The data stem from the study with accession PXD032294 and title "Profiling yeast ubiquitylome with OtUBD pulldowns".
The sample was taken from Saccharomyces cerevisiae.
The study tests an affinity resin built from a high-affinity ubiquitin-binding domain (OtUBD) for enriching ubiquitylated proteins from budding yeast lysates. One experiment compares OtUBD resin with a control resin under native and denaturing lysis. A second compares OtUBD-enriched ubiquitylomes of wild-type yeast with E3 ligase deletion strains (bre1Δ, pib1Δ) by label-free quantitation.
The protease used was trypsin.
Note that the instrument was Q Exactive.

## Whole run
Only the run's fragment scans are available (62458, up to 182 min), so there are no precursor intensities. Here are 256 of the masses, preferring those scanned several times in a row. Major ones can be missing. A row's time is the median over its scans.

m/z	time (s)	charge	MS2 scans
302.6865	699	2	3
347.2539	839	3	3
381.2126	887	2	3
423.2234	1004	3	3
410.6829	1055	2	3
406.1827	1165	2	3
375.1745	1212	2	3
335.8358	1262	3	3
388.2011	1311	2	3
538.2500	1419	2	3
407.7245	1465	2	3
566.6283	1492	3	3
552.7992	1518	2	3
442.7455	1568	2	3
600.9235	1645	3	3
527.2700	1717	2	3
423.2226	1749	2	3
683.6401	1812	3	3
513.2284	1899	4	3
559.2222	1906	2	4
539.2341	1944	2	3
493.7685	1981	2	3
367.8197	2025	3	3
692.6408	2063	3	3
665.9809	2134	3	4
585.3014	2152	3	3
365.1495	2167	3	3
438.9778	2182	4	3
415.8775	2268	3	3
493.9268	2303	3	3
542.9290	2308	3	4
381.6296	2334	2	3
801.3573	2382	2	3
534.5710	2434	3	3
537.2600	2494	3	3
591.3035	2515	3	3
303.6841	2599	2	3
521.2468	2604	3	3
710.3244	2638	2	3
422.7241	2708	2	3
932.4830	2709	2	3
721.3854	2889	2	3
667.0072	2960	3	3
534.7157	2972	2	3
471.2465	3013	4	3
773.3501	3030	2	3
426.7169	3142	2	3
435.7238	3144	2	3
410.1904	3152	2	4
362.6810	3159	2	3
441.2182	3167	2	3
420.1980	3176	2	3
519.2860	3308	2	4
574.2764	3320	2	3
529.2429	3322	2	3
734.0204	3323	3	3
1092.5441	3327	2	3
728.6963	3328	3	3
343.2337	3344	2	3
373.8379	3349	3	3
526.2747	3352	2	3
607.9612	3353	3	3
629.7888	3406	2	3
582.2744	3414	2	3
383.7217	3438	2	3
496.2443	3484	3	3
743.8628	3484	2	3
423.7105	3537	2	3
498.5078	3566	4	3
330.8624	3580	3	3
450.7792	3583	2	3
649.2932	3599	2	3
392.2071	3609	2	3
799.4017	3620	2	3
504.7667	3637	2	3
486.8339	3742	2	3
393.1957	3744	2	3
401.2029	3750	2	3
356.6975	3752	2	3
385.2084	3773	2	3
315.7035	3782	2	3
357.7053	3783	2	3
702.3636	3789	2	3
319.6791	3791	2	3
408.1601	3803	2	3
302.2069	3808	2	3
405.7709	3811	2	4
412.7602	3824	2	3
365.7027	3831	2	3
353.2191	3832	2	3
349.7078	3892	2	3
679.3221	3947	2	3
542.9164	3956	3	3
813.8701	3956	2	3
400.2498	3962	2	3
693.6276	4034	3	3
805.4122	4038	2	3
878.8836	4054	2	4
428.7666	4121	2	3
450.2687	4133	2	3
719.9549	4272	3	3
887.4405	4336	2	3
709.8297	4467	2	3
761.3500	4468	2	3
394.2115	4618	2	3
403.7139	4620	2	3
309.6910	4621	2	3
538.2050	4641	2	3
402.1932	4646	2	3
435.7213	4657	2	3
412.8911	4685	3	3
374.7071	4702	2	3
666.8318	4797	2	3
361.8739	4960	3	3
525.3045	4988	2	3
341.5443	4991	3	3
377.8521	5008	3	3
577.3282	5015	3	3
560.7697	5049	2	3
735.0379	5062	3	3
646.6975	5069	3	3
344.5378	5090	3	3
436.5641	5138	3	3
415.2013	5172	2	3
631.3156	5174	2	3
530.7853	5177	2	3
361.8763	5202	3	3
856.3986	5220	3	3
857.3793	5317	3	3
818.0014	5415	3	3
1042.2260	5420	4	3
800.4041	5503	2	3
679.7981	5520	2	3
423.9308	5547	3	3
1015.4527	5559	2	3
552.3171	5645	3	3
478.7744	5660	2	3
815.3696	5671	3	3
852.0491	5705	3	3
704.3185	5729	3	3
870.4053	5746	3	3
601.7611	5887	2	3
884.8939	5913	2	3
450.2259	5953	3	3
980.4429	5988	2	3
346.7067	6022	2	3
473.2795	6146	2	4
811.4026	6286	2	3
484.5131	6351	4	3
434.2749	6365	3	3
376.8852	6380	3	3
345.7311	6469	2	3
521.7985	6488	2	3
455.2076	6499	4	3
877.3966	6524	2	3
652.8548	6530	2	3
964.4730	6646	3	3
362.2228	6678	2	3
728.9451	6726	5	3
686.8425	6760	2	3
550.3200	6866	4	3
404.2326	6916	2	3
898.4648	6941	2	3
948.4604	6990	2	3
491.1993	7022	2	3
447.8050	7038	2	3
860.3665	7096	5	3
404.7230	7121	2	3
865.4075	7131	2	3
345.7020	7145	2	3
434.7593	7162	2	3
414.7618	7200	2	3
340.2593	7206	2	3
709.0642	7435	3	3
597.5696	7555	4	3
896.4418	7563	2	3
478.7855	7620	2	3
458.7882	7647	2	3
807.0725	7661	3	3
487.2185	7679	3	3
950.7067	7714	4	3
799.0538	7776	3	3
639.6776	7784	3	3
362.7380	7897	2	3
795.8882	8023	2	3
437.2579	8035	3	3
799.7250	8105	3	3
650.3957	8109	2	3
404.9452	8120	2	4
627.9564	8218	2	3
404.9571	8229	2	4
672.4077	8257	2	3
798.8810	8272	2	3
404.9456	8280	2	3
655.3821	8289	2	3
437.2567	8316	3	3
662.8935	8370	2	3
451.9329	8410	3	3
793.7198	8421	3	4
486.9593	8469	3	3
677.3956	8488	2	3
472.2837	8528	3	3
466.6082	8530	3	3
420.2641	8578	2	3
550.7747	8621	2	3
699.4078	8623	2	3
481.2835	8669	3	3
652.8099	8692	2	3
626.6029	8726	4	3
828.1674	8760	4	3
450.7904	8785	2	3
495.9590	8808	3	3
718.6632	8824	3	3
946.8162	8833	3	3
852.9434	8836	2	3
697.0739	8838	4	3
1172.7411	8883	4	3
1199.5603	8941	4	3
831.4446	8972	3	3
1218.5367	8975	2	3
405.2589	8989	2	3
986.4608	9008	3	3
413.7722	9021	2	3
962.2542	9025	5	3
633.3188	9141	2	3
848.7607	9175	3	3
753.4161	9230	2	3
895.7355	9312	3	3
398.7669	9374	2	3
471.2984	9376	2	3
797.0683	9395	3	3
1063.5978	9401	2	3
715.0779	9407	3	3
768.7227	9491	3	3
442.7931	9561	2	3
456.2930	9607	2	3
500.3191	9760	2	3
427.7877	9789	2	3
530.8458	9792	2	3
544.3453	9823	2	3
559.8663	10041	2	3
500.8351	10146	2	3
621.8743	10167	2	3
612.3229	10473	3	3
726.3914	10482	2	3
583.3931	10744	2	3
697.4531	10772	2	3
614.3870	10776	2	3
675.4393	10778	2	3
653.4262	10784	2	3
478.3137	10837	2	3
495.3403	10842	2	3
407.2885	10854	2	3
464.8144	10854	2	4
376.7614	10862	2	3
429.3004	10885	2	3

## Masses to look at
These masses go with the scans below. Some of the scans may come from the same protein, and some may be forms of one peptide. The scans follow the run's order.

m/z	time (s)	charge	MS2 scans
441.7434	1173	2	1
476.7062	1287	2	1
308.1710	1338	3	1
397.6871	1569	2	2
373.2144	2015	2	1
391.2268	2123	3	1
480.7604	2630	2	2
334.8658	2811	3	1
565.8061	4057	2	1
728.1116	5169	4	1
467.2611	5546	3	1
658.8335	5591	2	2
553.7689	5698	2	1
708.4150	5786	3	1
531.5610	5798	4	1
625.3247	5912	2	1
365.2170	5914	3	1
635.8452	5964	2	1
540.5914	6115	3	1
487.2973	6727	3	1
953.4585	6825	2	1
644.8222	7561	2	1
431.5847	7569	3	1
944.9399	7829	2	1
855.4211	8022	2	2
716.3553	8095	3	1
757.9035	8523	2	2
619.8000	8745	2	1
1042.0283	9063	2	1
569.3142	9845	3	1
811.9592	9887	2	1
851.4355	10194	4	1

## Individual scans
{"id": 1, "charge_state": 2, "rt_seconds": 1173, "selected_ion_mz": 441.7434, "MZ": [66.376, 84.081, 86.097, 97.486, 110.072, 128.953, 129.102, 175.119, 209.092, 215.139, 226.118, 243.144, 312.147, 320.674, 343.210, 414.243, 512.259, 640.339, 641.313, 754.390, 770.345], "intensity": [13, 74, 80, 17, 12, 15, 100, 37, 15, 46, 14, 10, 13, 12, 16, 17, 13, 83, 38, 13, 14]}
First choice: KNPEAPAR
Probability correct: 0.99
Close rivals: -
Protein: Ubiquitin-binding protein CUE5 (CUE5, Q08412)
Fragment matches:
175.119,y1
343.210,y3
414.243,y4
640.339,y6
320.674,y6++
754.390,y7
243.144,b2
226.118,b2-NH3
84.081,imm. K-NH3

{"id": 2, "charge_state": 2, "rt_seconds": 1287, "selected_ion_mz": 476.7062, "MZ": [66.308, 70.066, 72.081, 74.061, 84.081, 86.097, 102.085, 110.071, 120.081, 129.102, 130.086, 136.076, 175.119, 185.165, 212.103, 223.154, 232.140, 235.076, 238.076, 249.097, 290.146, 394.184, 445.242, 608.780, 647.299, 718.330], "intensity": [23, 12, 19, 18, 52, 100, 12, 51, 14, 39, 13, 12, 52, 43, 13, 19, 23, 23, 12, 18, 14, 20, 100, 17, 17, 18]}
First choice: M(ox)SASDPNSK
Probability correct: 0.90
Close rivals: -
Protein: Tyrosine--tRNA ligase, cytoplasmic (TYS1, P36421)
Fragment matches:
445.242,y4
647.299,y6
718.330,y7
235.076,b2
129.102,y1-H2O
130.086,y1-NH3
394.184,y8-H2O++
70.066,imm. P
84.081,imm. K-NH3

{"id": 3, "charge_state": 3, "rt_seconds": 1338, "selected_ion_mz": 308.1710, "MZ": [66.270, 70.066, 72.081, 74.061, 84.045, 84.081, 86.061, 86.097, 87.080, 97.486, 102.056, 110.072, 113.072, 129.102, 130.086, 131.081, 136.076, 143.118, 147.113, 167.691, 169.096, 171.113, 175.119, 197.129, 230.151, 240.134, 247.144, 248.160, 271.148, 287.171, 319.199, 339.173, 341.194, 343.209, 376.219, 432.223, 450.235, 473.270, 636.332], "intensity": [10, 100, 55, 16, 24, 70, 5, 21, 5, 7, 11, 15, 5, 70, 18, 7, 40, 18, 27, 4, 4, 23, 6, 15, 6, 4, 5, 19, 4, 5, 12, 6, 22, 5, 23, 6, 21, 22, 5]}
First choice: GTKYPGATK
Probability correct: 0.99
Close rivals: -
Protein: Tyrosine--tRNA ligase, cytoplasmic (TYS1, P36421)
Fragment matches:
147.113,y1
74.061,y1++
248.160,y2
319.199,y3
376.219,y4
473.270,y5
636.332,y6
287.171,b3
450.235,b4
129.102,y1-H2O
130.086,y1-NH3
230.151,y2-H2O
432.223,b4-H2O
131.081,a2
70.066,imm. P
84.081,imm. K-NH3
136.076,imm. Y

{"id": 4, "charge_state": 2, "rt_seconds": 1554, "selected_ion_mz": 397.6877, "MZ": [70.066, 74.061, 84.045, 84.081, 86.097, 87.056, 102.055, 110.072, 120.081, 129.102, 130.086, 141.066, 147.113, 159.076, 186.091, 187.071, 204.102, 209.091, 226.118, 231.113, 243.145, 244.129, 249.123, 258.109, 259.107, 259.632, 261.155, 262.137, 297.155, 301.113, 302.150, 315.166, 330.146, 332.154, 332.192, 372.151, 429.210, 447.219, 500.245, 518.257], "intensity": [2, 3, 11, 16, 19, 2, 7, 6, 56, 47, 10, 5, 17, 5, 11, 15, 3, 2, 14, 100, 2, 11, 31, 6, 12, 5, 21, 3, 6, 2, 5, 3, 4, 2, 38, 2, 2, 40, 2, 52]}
First choice: EFADANK
Probability correct: 0.99
Close rivals: -
Protein: GTP-binding protein YPT1 (YPT1, P01123)
Fragment matches:
147.113,y1
261.155,y2
332.192,y3
447.219,y4
518.257,y5
259.632,y5++
129.102,y1-H2O
130.086,y1-NH3
243.145,y2-H2O
244.129,y2-NH3
315.166,y3-NH3
429.210,y4-H2O
500.245,y5-H2O
259.107,b2-H2O
330.146,b3-H2O
102.055,a1
249.123,a2
159.076,int AD-CO
187.071,int AD
258.109,int ADA
301.113,int DAN
372.151,int ADAN
84.045,imm. E-H2O
84.081,imm. K-NH3
87.056,imm. N
120.081,imm. F

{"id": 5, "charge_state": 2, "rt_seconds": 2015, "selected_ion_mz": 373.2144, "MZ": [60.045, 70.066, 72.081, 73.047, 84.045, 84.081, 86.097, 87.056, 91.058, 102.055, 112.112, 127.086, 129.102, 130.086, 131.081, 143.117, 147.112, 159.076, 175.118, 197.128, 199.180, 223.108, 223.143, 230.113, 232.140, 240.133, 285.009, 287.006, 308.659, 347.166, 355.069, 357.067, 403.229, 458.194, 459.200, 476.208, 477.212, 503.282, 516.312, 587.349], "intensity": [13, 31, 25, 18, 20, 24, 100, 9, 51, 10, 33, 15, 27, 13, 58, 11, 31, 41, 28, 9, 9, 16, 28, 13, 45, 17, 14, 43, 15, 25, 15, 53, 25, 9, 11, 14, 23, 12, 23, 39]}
First choice: SAALVER
Probability correct: 0.98
Close rivals: -
Protein: Nucleolar protein 9 (NOP9, P47077)
Fragment matches:
175.118,y1
403.229,y3
516.312,y4
587.349,y5
159.076,b2
230.113,b3
60.045,a1
131.081,a2
72.081,imm. V
84.045,imm. E-H2O
86.097,imm. L/I
102.055,imm. E

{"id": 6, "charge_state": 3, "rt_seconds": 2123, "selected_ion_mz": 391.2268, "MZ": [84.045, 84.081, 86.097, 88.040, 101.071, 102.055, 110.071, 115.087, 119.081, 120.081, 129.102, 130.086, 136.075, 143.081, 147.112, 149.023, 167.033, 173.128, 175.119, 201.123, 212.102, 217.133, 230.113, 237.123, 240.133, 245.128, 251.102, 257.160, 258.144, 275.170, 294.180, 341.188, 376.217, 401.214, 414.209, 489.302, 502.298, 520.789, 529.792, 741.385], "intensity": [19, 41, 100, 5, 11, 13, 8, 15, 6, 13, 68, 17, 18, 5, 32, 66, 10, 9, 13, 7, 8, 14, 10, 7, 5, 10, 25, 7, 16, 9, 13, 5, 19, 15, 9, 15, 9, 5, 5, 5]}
First choice: IKPNTEITQK
Probability correct: 0.99
Close rivals: -
Protein: Proteasome component ECM29 (ECM29, P38737)
Fragment matches:
147.112,y1
275.170,y2
376.217,y3
489.302,y4
529.792,y9++
129.102,y1-H2O
130.086,y1-NH3
257.160,y2-H2O
258.144,y2-NH3
520.789,y9-H2O++
84.045,imm. E-H2O
84.081,imm. K-NH3
86.097,imm. L/I
101.071,imm. Q
102.055,imm. E

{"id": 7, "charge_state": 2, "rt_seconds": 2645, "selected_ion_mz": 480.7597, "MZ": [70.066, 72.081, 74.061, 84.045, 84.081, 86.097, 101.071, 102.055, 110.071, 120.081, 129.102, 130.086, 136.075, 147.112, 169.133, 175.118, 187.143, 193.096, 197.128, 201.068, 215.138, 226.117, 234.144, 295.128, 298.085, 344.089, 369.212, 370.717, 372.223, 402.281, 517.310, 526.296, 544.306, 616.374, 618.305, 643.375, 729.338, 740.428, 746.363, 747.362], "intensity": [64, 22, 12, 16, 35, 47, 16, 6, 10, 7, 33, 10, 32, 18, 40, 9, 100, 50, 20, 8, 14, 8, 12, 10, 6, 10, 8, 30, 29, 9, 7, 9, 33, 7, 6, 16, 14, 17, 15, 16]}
First choice: GYPVATPQK
Probability correct: 0.99
Close rivals: -
Protein: Tyrosine--tRNA ligase, cytoplasmic (TYS1, P36421)
Fragment matches:
147.112,y1
372.223,y3
544.306,y5
643.375,y6
740.428,y7
370.717,y7++
129.102,y1-H2O
130.086,y1-NH3
526.296,y5-H2O
193.096,a2
369.212,int PVAT
70.066,imm. P
72.081,imm. V
74.061,imm. T
84.045,imm. Q-NH3
84.081,imm. K-NH3
101.071,imm. Q
136.075,imm. Y

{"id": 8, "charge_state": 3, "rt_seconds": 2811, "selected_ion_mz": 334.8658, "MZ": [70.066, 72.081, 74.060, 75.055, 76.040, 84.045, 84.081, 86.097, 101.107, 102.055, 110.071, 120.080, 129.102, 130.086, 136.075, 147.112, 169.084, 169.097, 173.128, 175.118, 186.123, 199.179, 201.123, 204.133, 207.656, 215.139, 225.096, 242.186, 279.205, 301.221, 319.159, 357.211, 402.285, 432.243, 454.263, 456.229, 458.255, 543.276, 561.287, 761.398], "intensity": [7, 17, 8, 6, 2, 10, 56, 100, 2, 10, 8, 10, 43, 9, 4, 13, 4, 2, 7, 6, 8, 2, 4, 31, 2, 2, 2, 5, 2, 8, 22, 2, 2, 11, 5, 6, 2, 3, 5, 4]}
First choice: IKTVELDGK
Probability correct: 0.99
Close rivals: -
Protein: GTP-binding protein YPT1 (YPT1, P01123)
Fragment matches:
147.112,y1
74.060,y1++
204.133,y2
319.159,y3
432.243,y4
561.287,y5
761.398,y7
242.186,b2
129.102,y1-H2O
130.086,y1-NH3
186.123,y2-H2O
543.276,y5-H2O
173.128,int TV-CO
201.123,int TV
72.081,imm. V
84.045,imm. E-H2O
84.081,imm. K-NH3
86.097,imm. L/I
101.107,imm. K
102.055,imm. E

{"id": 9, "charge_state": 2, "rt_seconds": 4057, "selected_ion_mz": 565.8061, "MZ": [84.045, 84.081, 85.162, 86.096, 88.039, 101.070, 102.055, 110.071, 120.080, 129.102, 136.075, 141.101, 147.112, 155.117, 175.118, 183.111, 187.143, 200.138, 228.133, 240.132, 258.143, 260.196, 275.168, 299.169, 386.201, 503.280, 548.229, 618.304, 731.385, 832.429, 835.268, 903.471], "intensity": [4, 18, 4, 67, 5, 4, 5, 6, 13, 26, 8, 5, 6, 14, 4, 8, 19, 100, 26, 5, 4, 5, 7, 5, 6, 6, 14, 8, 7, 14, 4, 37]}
First choice: NIATIDVEQK
Probability correct: 0.99
Close rivals: -
Protein: AP-1 complex subunit beta-1 (APL2, P36000)
Fragment matches:
147.112,y1
275.168,y2
503.280,y4
618.304,y5
731.385,y6
832.429,y7
903.471,y8
228.133,b2
299.169,b3
129.102,y1-H2O
258.143,y2-NH3
386.201,y3-H2O
200.138,a2
84.045,imm. E-H2O
84.081,imm. K-NH3
86.096,imm. L/I
88.039,imm. D
101.070,imm. Q
102.055,imm. E

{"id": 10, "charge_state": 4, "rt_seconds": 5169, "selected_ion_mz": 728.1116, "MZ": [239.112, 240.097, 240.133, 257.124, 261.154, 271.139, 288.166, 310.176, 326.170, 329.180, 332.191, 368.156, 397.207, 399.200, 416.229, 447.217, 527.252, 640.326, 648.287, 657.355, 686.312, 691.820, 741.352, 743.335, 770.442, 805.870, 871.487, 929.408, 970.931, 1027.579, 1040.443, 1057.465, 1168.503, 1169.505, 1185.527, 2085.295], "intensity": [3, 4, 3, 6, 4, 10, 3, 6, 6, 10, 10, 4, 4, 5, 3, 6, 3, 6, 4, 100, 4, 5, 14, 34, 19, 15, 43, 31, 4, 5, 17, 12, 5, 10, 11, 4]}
First choice: NANKEESINHSSAVEANSGVTLPLDANK
Probability correct: 0.90
Close rivals: -
Protein: AP-1 complex subunit gamma-1 (APL4, Q12028)
Fragment matches:
261.154,y2
332.191,y3
447.217,y4
657.355,y6
329.180,y6++
770.442,y7
871.487,y8
1027.579,y10
686.312,b6
691.820,b13++
741.352,b14++
805.870,b15++
640.326,y6-NH3
326.170,int PLD
397.207,int PLDA

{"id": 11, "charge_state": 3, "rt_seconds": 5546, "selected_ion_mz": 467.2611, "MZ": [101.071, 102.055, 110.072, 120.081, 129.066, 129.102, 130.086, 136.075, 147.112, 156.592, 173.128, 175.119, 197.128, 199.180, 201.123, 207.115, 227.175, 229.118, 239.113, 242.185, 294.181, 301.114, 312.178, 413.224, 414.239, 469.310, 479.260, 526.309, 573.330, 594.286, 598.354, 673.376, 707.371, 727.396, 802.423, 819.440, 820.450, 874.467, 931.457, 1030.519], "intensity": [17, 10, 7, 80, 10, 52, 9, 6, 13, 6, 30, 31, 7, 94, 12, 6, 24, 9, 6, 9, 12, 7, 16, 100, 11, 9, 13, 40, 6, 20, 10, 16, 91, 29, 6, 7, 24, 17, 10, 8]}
First choice: GALKVEEFITHR
Probability correct: 0.99
Close rivals: -
Protein: S-(hydroxymethyl)glutathione dehydrogenase (SFA1, P32771)
Fragment matches:
175.119,y1
312.178,y2
156.592,y2++
413.224,y3
207.115,y3++
526.309,y4
673.376,y5
802.423,y6
931.457,y7
1030.519,y8
129.066,b2
469.310,b5
598.354,b6
727.396,b7
874.467,b8
101.071,a2
201.123,int VE-CO
229.118,int VE
239.113,int TH
242.185,int LK
102.055,imm. E
110.072,imm. H
120.081,imm. F
Apparently also in the isolation window: IIIDNAFK [z=2] - y1 147.112, b2 227.175, y2 294.181, y4 479.260, y5 594.286, y6 707.371, y7 820.450

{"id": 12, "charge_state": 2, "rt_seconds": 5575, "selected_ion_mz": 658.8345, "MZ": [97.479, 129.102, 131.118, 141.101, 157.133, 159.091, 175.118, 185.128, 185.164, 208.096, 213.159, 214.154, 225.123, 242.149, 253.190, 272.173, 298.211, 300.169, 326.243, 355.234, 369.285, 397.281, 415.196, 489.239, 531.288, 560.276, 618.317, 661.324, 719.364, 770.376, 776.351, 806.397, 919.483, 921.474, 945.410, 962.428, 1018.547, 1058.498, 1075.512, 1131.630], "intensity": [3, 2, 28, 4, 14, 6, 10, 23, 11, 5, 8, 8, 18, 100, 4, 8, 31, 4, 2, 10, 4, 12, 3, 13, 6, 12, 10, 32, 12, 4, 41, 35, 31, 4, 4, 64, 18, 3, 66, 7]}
First choice: LQIWDTAGQER
Probability correct: 0.60
Close rivals: LQLWDTAGQER (prob. 0.35)
The sequence fits with Ile and with Leu.
Protein: GTP-binding protein YPT1 (YPT1, P01123) (or a close relative)
Fragment matches (top candidate):
175.118,y1
489.239,y4
560.276,y5
661.324,y6
776.351,y7
962.428,y8
1075.512,y9
242.149,b2
355.234,b3
415.196,y3-NH3
945.410,y8-NH3
225.123,b2-NH3
214.154,a2
272.173,int IW-CO
300.169,int IW
159.091,imm. W

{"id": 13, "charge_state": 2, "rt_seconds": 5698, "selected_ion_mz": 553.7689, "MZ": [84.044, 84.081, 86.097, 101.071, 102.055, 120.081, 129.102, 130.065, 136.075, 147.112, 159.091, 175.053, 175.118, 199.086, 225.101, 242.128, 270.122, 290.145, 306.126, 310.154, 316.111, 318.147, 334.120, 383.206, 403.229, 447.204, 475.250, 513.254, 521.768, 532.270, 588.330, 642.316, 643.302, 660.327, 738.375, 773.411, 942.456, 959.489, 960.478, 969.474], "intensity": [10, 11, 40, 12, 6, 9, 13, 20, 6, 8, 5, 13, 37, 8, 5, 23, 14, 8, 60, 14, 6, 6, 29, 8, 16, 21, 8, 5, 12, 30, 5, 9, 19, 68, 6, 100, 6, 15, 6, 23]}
First choice: M(ox)WLQEIDR
Probability correct: 0.99
Close rivals: -
Protein: GTP-binding protein YPT1 (YPT1, P01123)
Fragment matches:
175.118,y1
290.145,y2
403.229,y3
532.270,y4
660.327,y5
773.411,y6
959.489,y7
334.120,b2
447.204,b3
642.316,y5-H2O
643.302,y5-NH3
942.456,y7-NH3
270.122,b2-CH4SO
316.111,b2-H2O
383.206,b3-CH4SO
306.126,a2
521.768,precursor-CH4SO++
84.044,imm. E-H2O
86.097,imm. L/I
101.071,imm. Q
102.055,imm. E
159.091,imm. W

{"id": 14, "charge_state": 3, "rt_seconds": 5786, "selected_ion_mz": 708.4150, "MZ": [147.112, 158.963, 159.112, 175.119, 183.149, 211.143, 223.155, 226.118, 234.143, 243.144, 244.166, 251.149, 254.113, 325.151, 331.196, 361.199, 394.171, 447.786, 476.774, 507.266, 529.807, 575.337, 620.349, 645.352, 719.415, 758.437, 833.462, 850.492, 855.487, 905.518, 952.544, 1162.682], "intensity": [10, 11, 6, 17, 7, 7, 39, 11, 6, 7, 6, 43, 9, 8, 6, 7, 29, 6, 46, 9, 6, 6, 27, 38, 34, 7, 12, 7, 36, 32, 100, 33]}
First choice: HIQQIVNKPLPPLPVAGSSK
Probability correct: 0.99
Close rivals: -
Protein: MAP kinase kinase PBS2 (PBS2, P08018)
Fragment matches:
147.112,y1
234.143,y2
645.352,y7
758.437,y8
855.487,y9
952.544,y10
476.774,y10++
1162.682,y12
251.149,b2
507.266,b4
620.349,b5
719.415,b6
833.462,b7
529.807,b9++
361.199,b3-H2O
223.155,a2
183.149,int PL-CO
211.143,int PL
243.144,int NK

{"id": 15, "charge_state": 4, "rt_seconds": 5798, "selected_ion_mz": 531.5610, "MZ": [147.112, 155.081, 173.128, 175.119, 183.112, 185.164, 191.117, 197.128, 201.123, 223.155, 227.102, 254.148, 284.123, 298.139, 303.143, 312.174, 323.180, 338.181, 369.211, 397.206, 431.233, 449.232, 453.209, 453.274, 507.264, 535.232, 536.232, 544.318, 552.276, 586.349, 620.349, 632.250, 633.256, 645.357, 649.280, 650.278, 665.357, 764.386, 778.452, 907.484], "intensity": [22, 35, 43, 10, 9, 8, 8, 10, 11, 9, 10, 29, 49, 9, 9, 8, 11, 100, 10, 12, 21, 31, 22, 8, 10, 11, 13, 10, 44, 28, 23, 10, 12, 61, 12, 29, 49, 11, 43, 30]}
Same neutral mass as scan 14, in a different charge state and at about the same time. Recurring here: scan 14's b4, b5, y1 and y7.
First choice: HIQQIVNKPLPPLPVAGSSK
Probability correct: 0.90
Close rivals: -
Protein: MAP kinase kinase PBS2 (PBS2, P08018)
Fragment matches:
147.112,y1
449.232,y5
645.357,y7
323.180,y7++
507.264,b4
620.349,b5
586.349,b10++
223.155,a2

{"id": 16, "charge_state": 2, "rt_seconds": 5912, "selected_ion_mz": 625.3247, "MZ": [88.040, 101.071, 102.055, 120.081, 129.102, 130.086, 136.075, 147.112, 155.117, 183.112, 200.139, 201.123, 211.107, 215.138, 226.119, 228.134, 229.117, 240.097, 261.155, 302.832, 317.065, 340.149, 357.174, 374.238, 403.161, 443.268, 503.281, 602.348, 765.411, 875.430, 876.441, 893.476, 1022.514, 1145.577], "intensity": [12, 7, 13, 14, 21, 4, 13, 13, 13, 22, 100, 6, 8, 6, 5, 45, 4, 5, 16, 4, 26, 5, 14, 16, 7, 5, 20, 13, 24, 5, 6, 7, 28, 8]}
First choice: NLEQYVELNK
Probability correct: 0.99
Close rivals: -
Protein: Phosphate system positive regulatory protein PHO81 (PHO81, P17442)
Fragment matches:
147.112,y1
261.155,y2
374.238,y3
503.281,y4
602.348,y5
765.411,y6
893.476,y7
1022.514,y8
228.134,b2
357.174,b3
129.102,y1-H2O
130.086,y1-NH3
876.441,y7-NH3
211.107,b2-NH3
340.149,b3-NH3
200.139,a2
201.123,int VE-CO
229.117,int VE
101.071,imm. Q
102.055,imm. E
136.075,imm. Y

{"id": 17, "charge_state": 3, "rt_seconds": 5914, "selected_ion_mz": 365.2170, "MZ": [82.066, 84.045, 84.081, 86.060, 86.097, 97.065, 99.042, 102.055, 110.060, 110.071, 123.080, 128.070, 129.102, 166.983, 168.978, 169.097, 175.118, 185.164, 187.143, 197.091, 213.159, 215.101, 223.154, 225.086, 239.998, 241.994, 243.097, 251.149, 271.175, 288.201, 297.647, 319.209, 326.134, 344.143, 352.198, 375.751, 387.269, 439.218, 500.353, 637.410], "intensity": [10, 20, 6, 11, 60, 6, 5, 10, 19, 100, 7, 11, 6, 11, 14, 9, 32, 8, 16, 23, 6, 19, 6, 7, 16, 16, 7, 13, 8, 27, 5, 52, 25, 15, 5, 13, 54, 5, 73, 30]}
First choice: LHEVDLVLR
Probability correct: 0.99
Close rivals: -
Protein: DNA-directed RNA polymerase, mitochondrial (RPO41, P13433)
Fragment matches:
175.118,y1
288.201,y2
387.269,y3
500.353,y4
251.149,b2
297.647,b5++
271.175,y2-NH3
223.154,a2
352.198,a3
185.164,int LV-CO
213.159,int LV
215.101,int VD
326.134,int EVD-H2O
344.143,int EVD
84.045,imm. E-H2O
86.097,imm. L/I
102.055,imm. E
110.071,imm. H

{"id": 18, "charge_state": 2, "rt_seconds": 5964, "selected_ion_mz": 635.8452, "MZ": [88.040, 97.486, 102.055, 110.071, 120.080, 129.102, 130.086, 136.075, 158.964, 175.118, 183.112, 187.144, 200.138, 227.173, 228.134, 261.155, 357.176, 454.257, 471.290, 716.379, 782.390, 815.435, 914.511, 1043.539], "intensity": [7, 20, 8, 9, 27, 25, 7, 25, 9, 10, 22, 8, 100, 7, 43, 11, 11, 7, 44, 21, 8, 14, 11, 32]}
First choice: NIEVVNMPLNK
Probability correct: 0.99
Close rivals: -
Protein: Cleavage factor two protein 2 (CFT2, Q12102)
Fragment matches:
261.155,y2
471.290,y4
716.379,y6
815.435,y7
914.511,y8
1043.539,y9
228.134,b2
357.176,b3
129.102,y1-H2O
130.086,y1-NH3
454.257,y4-NH3
782.390,b7-H2O
200.138,a2
102.055,imm. E

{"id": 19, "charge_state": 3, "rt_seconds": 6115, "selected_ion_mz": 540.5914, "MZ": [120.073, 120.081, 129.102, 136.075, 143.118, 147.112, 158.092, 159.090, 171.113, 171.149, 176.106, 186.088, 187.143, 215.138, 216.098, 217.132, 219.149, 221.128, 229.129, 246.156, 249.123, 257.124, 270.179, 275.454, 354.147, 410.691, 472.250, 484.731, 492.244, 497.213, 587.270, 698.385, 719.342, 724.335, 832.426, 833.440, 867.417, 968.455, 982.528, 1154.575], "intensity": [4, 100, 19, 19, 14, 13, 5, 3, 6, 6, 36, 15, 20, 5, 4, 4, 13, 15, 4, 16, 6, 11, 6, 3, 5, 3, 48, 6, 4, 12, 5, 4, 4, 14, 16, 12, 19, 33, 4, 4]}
First choice: FTNAAFPFHDPEAR
Probability correct: 0.90
Close rivals: -
Protein: Proteasome component ECM29 (ECM29, P38737)
Fragment matches:
246.156,y2
472.250,y4
724.335,y6
968.455,y8
484.731,y8++
249.123,b2
158.092,y1-NH3
229.129,y2-NH3
221.128,a2
186.088,int NA
216.098,int TN
257.124,int NAA
497.213,int PFHD
120.081,imm. F

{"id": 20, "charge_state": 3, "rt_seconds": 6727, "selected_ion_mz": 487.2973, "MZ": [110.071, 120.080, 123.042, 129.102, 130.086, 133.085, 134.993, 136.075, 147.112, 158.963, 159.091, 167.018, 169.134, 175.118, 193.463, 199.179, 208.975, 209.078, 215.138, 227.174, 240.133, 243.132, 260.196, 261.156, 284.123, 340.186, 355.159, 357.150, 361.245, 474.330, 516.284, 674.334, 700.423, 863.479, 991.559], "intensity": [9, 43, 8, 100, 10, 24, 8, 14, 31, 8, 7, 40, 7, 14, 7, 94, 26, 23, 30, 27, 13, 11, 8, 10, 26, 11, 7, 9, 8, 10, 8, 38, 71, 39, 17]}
First choice: IILEKYPELLTK
Probability correct: 0.99
Close rivals: -
Protein: AP-1 complex subunit beta-1 (APL2, P36000)
Fragment matches:
147.112,y1
361.245,y3
474.330,y4
700.423,y6
863.479,y7
227.174,b2
129.102,y1-H2O
130.086,y1-NH3
199.179,a2
340.186,int PEL
136.075,imm. Y

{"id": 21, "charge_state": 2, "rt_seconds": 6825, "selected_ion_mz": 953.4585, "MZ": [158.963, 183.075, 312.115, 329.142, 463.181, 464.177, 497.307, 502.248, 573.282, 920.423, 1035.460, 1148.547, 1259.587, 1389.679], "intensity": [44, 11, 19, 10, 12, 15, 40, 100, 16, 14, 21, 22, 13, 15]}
First choice: QAESTLQLDAFEAPEEK
Probability correct: 0.90
Close rivals: -
Protein: Nucleolar protein 9 (NOP9, P47077)
Fragment matches:
502.248,y4
573.282,y5
920.423,y8
1035.460,y9
1148.547,y10
1389.679,y12
329.142,b3
1259.587,y11-NH3
183.075,b2-NH3
312.115,b3-NH3
463.181,int DAFE

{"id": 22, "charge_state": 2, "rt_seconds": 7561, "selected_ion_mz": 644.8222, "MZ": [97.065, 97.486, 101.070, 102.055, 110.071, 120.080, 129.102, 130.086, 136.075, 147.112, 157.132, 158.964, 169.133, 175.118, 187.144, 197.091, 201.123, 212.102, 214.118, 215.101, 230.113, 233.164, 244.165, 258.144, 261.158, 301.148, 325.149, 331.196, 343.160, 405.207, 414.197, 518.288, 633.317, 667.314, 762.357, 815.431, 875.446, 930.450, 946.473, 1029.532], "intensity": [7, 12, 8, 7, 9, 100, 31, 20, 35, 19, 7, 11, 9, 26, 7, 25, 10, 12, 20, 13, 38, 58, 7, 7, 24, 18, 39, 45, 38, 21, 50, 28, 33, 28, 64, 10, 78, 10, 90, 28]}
First choice: (ac)-ATQALEDITER
Probability correct: 0.99
Close rivals: -
Protein: vacuole-related protein 17 (VAC17, P25591)
Fragment matches:
175.118,y1
405.207,y3
518.288,y4
633.317,y5
762.357,y6
875.446,y7
946.473,y8
215.101,b2
343.160,b3
414.197,b4
197.091,b2-H2O
325.149,b3-H2O
212.102,int TQ-H2O
230.113,int TQ
301.148,int TQA
101.070,imm. Q
102.055,imm. E

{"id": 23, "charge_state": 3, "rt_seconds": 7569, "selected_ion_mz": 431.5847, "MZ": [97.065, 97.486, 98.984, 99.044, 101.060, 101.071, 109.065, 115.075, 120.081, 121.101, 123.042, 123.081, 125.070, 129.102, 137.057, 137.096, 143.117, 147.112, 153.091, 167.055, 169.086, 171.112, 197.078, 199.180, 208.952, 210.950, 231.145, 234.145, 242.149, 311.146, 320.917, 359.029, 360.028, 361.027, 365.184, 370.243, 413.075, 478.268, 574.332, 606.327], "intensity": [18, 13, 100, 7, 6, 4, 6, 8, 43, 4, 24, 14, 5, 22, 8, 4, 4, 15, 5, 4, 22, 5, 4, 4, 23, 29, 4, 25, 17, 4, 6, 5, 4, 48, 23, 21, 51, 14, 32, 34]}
First choice: KGIAFGLGAIMSK
Probability correct: 0.99
Close rivals: -
Protein: Proteasome component ECM29 (ECM29, P38737)
Fragment matches:
147.112,y1
234.145,y2
365.184,y3
478.268,y4
606.327,y6
370.243,b4
574.332,b6
129.102,y1-H2O
109.065,y2-NH3++
242.149,int GIA
120.081,imm. F

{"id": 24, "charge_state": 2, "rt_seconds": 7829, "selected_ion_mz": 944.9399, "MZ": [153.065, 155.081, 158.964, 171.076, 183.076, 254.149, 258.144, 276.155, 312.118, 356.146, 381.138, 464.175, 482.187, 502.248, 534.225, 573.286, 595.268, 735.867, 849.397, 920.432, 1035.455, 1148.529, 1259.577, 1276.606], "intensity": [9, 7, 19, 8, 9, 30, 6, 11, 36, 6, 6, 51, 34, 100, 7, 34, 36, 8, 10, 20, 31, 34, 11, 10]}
Compared with scan 21, this peptide measures about 17.04 Da lighter. The peaks in common include scan 21's y4, y5, y8 and y9.
First choice: (pyro)-QAESTLQLDAFEAPEEK
Probability correct: 0.99
Close rivals: -
Protein: Nucleolar protein 9 (NOP9, P47077)
Fragment matches:
276.155,y2
502.248,y4
573.286,y5
849.397,y7
920.432,y8
1035.455,y9
1276.606,y11
183.076,b2
312.118,b3
258.144,y2-H2O
1259.577,y11-NH3
381.138,b4-H2O
482.187,b5-H2O
595.268,b6-H2O
155.081,a2
356.146,int PEE

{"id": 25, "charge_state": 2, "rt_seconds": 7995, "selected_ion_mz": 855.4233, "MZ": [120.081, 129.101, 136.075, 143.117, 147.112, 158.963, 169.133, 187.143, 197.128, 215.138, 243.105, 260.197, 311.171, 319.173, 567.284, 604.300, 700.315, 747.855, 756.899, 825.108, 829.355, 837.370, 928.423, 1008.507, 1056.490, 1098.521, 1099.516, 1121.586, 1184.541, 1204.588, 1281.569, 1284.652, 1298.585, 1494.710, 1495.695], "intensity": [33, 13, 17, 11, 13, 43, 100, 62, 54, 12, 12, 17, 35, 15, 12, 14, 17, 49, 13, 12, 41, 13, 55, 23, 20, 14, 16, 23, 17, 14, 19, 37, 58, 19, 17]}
First choice: TLPVNQQVESC(mmts)GFLK with an M+1 precursor
Probability correct: 0.99
Close rivals: -
Protein: U3 small nucleolar RNA-associated protein 13 (UTP13, Q05946)
Fragment matches:
147.112,y1
260.197,y2
700.315,y6
829.355,y7
928.423,y8
1056.490,y9
1184.541,y10
1298.585,y11
1494.710,y13
747.855,y13++
215.138,b2
129.101,y1-H2O
197.128,b2-H2O
187.143,a2
311.171,int PVN
567.284,int PVNQQ
120.081,imm. F

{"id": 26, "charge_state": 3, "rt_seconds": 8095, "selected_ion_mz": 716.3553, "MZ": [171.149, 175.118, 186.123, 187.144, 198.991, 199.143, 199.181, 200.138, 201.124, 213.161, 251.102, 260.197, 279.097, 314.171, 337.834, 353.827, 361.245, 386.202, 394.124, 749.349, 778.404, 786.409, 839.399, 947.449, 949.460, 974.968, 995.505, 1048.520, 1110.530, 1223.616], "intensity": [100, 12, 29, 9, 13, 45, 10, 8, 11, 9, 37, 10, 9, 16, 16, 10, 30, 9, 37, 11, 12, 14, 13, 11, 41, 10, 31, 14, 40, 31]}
First choice: VVDYDFGKIDGSFDEVTLK
Probability correct: 0.90
Close rivals: -
Protein: Phosphate system positive regulatory protein PHO81 (PHO81, P17442)
Fragment matches:
260.197,y2
361.245,y3
995.505,y9
1110.530,y10
1223.616,y11
778.404,y14++
974.968,y17++
199.143,b2
314.171,b3
171.149,a2
186.123,int GK
201.124,int VT
251.102,int DY-CO
279.097,int DY
394.124,int DYD

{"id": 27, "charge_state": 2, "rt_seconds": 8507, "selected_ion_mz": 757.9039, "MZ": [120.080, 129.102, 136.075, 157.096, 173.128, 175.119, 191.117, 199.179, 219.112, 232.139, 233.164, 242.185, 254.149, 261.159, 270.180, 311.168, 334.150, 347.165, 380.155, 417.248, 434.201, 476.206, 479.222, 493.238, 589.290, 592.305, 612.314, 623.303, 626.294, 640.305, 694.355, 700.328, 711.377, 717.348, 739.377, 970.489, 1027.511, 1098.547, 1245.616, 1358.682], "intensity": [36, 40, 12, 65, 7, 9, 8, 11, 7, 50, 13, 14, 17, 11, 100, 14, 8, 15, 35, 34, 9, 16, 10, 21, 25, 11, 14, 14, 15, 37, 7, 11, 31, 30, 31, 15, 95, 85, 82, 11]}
First choice: no peptide assigned

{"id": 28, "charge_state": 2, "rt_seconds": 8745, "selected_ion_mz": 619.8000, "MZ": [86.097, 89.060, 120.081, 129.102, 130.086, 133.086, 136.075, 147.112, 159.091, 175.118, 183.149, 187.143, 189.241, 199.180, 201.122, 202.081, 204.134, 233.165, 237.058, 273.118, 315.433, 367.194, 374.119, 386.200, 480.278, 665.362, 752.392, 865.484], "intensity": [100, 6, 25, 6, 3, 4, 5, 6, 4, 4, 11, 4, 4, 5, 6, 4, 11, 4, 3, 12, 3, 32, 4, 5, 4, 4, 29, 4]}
First choice: (pyro)-QC(mmts)LISNAIYGK
Probability correct: 0.99
Close rivals: -
Protein: Proteasome component ECM29 (ECM29, P38737)
Fragment matches:
147.112,y1
204.134,y2
367.194,y3
480.278,y4
665.362,y6
752.392,y7
865.484,y8
374.119,b3
129.102,y1-H2O
130.086,y1-NH3
201.122,int IS
202.081,int SN
273.118,int SNA
386.200,int ISNA
86.097,imm. L/I
136.075,imm. Y

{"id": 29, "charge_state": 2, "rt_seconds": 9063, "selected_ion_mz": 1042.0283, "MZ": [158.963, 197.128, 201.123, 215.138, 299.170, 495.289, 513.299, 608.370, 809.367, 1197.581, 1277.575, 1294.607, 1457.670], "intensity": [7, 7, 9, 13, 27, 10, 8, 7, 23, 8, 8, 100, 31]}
First choice: LTLGQLYPSSTINASQIC(mmts)K
Probability correct: 0.90
Close rivals: -
Protein: AP-1 complex subunit gamma-1 (APL4, Q12028)
Fragment matches:
809.367,y7
1294.607,y12
1457.670,y13
215.138,b2
513.299,b5
1277.575,y12-NH3
197.128,b2-H2O
495.289,b5-H2O
608.370,b6-H2O
299.170,int LGQ

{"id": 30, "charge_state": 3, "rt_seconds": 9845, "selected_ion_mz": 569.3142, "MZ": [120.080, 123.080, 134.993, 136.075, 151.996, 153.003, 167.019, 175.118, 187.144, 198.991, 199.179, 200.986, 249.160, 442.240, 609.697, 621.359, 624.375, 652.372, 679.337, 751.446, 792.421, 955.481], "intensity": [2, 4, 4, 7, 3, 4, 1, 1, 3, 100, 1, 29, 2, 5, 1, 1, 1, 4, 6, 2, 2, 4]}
First choice: GRIDPLVYLDEFLR
Probability correct: 0.90
Close rivals: -
Protein: Site-specific recombinase Flp (FLP1, P03870)
Fragment matches:
175.118,y1
679.337,y5
792.421,y6
955.481,y7
442.240,b4
652.372,b6
751.446,b7
624.375,a6
120.080,imm. F
136.075,imm. Y

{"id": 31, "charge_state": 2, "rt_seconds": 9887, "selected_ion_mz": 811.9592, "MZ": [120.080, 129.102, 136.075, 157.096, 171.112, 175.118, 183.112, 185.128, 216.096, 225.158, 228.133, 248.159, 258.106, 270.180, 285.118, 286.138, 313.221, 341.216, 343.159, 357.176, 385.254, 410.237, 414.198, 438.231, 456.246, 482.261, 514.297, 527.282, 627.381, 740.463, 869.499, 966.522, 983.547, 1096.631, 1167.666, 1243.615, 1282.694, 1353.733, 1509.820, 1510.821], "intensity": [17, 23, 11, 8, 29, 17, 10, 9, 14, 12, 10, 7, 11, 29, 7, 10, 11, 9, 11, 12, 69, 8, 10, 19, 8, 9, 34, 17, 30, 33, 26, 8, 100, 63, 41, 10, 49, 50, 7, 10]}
First choice: IGVADAINELLEPIR
Probability correct: 0.99
Close rivals: -
Protein: Tyrosine--tRNA ligase, cytoplasmic (TYS1, P36421)
Fragment matches:
175.118,y1
385.254,y3
514.297,y4
627.381,y5
740.463,y6
869.499,y7
983.547,y8
1096.631,y9
1167.666,y10
1282.694,y11
1353.733,y12
1509.820,y14
171.112,b2
270.180,b3
341.216,b4
456.246,b5
527.282,b6
966.522,y8-NH3
438.231,b5-H2O
313.221,a4
129.102,int GV-CO
157.096,int GV
185.128,int AI
228.133,int IN
258.106,int ADA
286.138,int VAD
343.159,int GVAD
357.176,int INE
414.198,int DAIN
1510.821,y14 isotope

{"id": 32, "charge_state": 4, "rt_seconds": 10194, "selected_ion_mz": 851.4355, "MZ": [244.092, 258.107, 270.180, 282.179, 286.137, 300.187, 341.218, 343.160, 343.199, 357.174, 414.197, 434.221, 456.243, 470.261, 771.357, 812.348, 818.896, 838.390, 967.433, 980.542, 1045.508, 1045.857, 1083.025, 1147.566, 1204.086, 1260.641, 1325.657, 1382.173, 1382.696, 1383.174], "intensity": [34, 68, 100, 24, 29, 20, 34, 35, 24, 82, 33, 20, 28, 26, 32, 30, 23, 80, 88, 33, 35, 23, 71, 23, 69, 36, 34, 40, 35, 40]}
Relative to scan 31, the neutral mass is about 1779.81 Da heavier. The peaks in common include scan 31's b3, b4 and b5.
First choice: IGVADAINELLEPIRQEFANNKEFQEASEK
Probability correct: 0.90
Close rivals: -
Protein: Tyrosine--tRNA ligase, cytoplasmic (TYS1, P36421)
Fragment matches:
434.221,y4
838.390,y7
967.433,y8
771.357,y13++
1083.025,y18++
1147.566,y19++
1204.086,y20++
1260.641,y21++
1382.173,y23++
270.180,b3
341.218,b4
456.243,b5
244.092,int NE
258.107,int QE
286.137,int VAD
343.160,int GVAD
357.174,int INE
414.197,int DAIN
470.261,int INEL

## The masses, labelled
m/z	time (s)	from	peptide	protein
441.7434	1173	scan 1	KNPEAPAR	CUE5
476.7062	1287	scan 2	M(ox)SASDPNSK	TYS1
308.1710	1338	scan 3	GTKYPGATK	TYS1
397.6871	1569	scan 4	EFADANK	YPT1
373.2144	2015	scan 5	SAALVER	NOP9
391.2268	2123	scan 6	IKPNTEITQK	ECM29
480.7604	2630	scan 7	GYPVATPQK	TYS1
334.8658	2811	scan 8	IKTVELDGK	YPT1
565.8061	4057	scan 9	NIATIDVEQK	APL2
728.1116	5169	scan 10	NANKEESINHSSAVEANSGVTLPLDANK	APL4
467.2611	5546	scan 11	GALKVEEFITHR	SFA1
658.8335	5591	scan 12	LQIWDTAGQER (I or L uncertain)	YPT1 (or a close relative)
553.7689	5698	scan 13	M(ox)WLQEIDR	YPT1
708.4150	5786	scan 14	HIQQIVNKPLPPLPVAGSSK	PBS2
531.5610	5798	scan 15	HIQQIVNKPLPPLPVAGSSK	PBS2
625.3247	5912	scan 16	NLEQYVELNK	PHO81
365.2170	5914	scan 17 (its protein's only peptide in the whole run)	LHEVDLVLR	RPO41 (rests on one peptide)
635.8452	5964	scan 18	NIEVVNMPLNK	CFT2
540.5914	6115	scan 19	FTNAAFPFHDPEAR	ECM29
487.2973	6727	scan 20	IILEKYPELLTK	APL2
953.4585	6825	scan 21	QAESTLQLDAFEAPEEK	NOP9
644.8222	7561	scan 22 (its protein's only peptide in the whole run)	(ac)-ATQALEDITER	VAC17 (rests on one peptide)
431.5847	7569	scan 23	KGIAFGLGAIMSK	ECM29
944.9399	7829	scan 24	(pyro)-QAESTLQLDAFEAPEEK	NOP9
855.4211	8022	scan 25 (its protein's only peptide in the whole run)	TLPVNQQVESC(mmts)GFLK with an M+1 precursor	UTP13 (rests on one peptide)
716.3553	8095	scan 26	VVDYDFGKIDGSFDEVTLK	PHO81
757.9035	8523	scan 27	not assigned	-
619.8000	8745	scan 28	(pyro)-QC(mmts)LISNAIYGK	ECM29
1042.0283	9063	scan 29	LTLGQLYPSSTINASQIC(mmts)K	APL4
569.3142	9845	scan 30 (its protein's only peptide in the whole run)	GRIDPLVYLDEFLR	FLP1 (rests on one peptide)
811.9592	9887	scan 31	IGVADAINELLEPIR	TYS1
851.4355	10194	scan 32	IGVADAINELLEPIRQEFANNKEFQEASEK	TYS1

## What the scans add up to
- Scans 2, 3, 7, 31 and 32: 5 peptides of Tyrosine--tRNA ligase, cytoplasmic (TYS1, P36421). These scans cover residues 228-236, 324-362 and 373-381 of its 394 residues.
- Scans 4, 8, 12 and 13: 4 peptides of GTP-binding protein YPT1 (YPT1, P01123). These scans cover residues 47-55, 59-69, 101-108 and 138-144 of its 206 residues. 1 of the peptides could also come from a close relative.
- Scans 5, 21 and 24: 2 peptides of Nucleolar protein 9 (NOP9, P47077). These scans cover residues 66-82 and 153-159 of its 666 residues.
- Scans 6, 19, 23 and 28: 4 peptides of Proteasome component ECM29 (ECM29, P38737). These scans cover residues 520-533, 624-634, 1113-1125 and 1708-1717 of its 1868 residues.
- Scans 9 and 20: 2 peptides of AP-1 complex subunit beta-1 (APL2, P36000). These scans cover residues 70-79 and 320-331 of its 726 residues.
- Scans 10 and 29: 2 peptides of AP-1 complex subunit gamma-1 (APL4, Q12028). These scans cover residues 699-726 and 774-792 of its 832 residues.
- Scans 16 and 26: 2 peptides of Phosphate system positive regulatory protein PHO81 (PHO81, P17442). These scans cover residues 136-145 and 945-963 of its 1178 residues.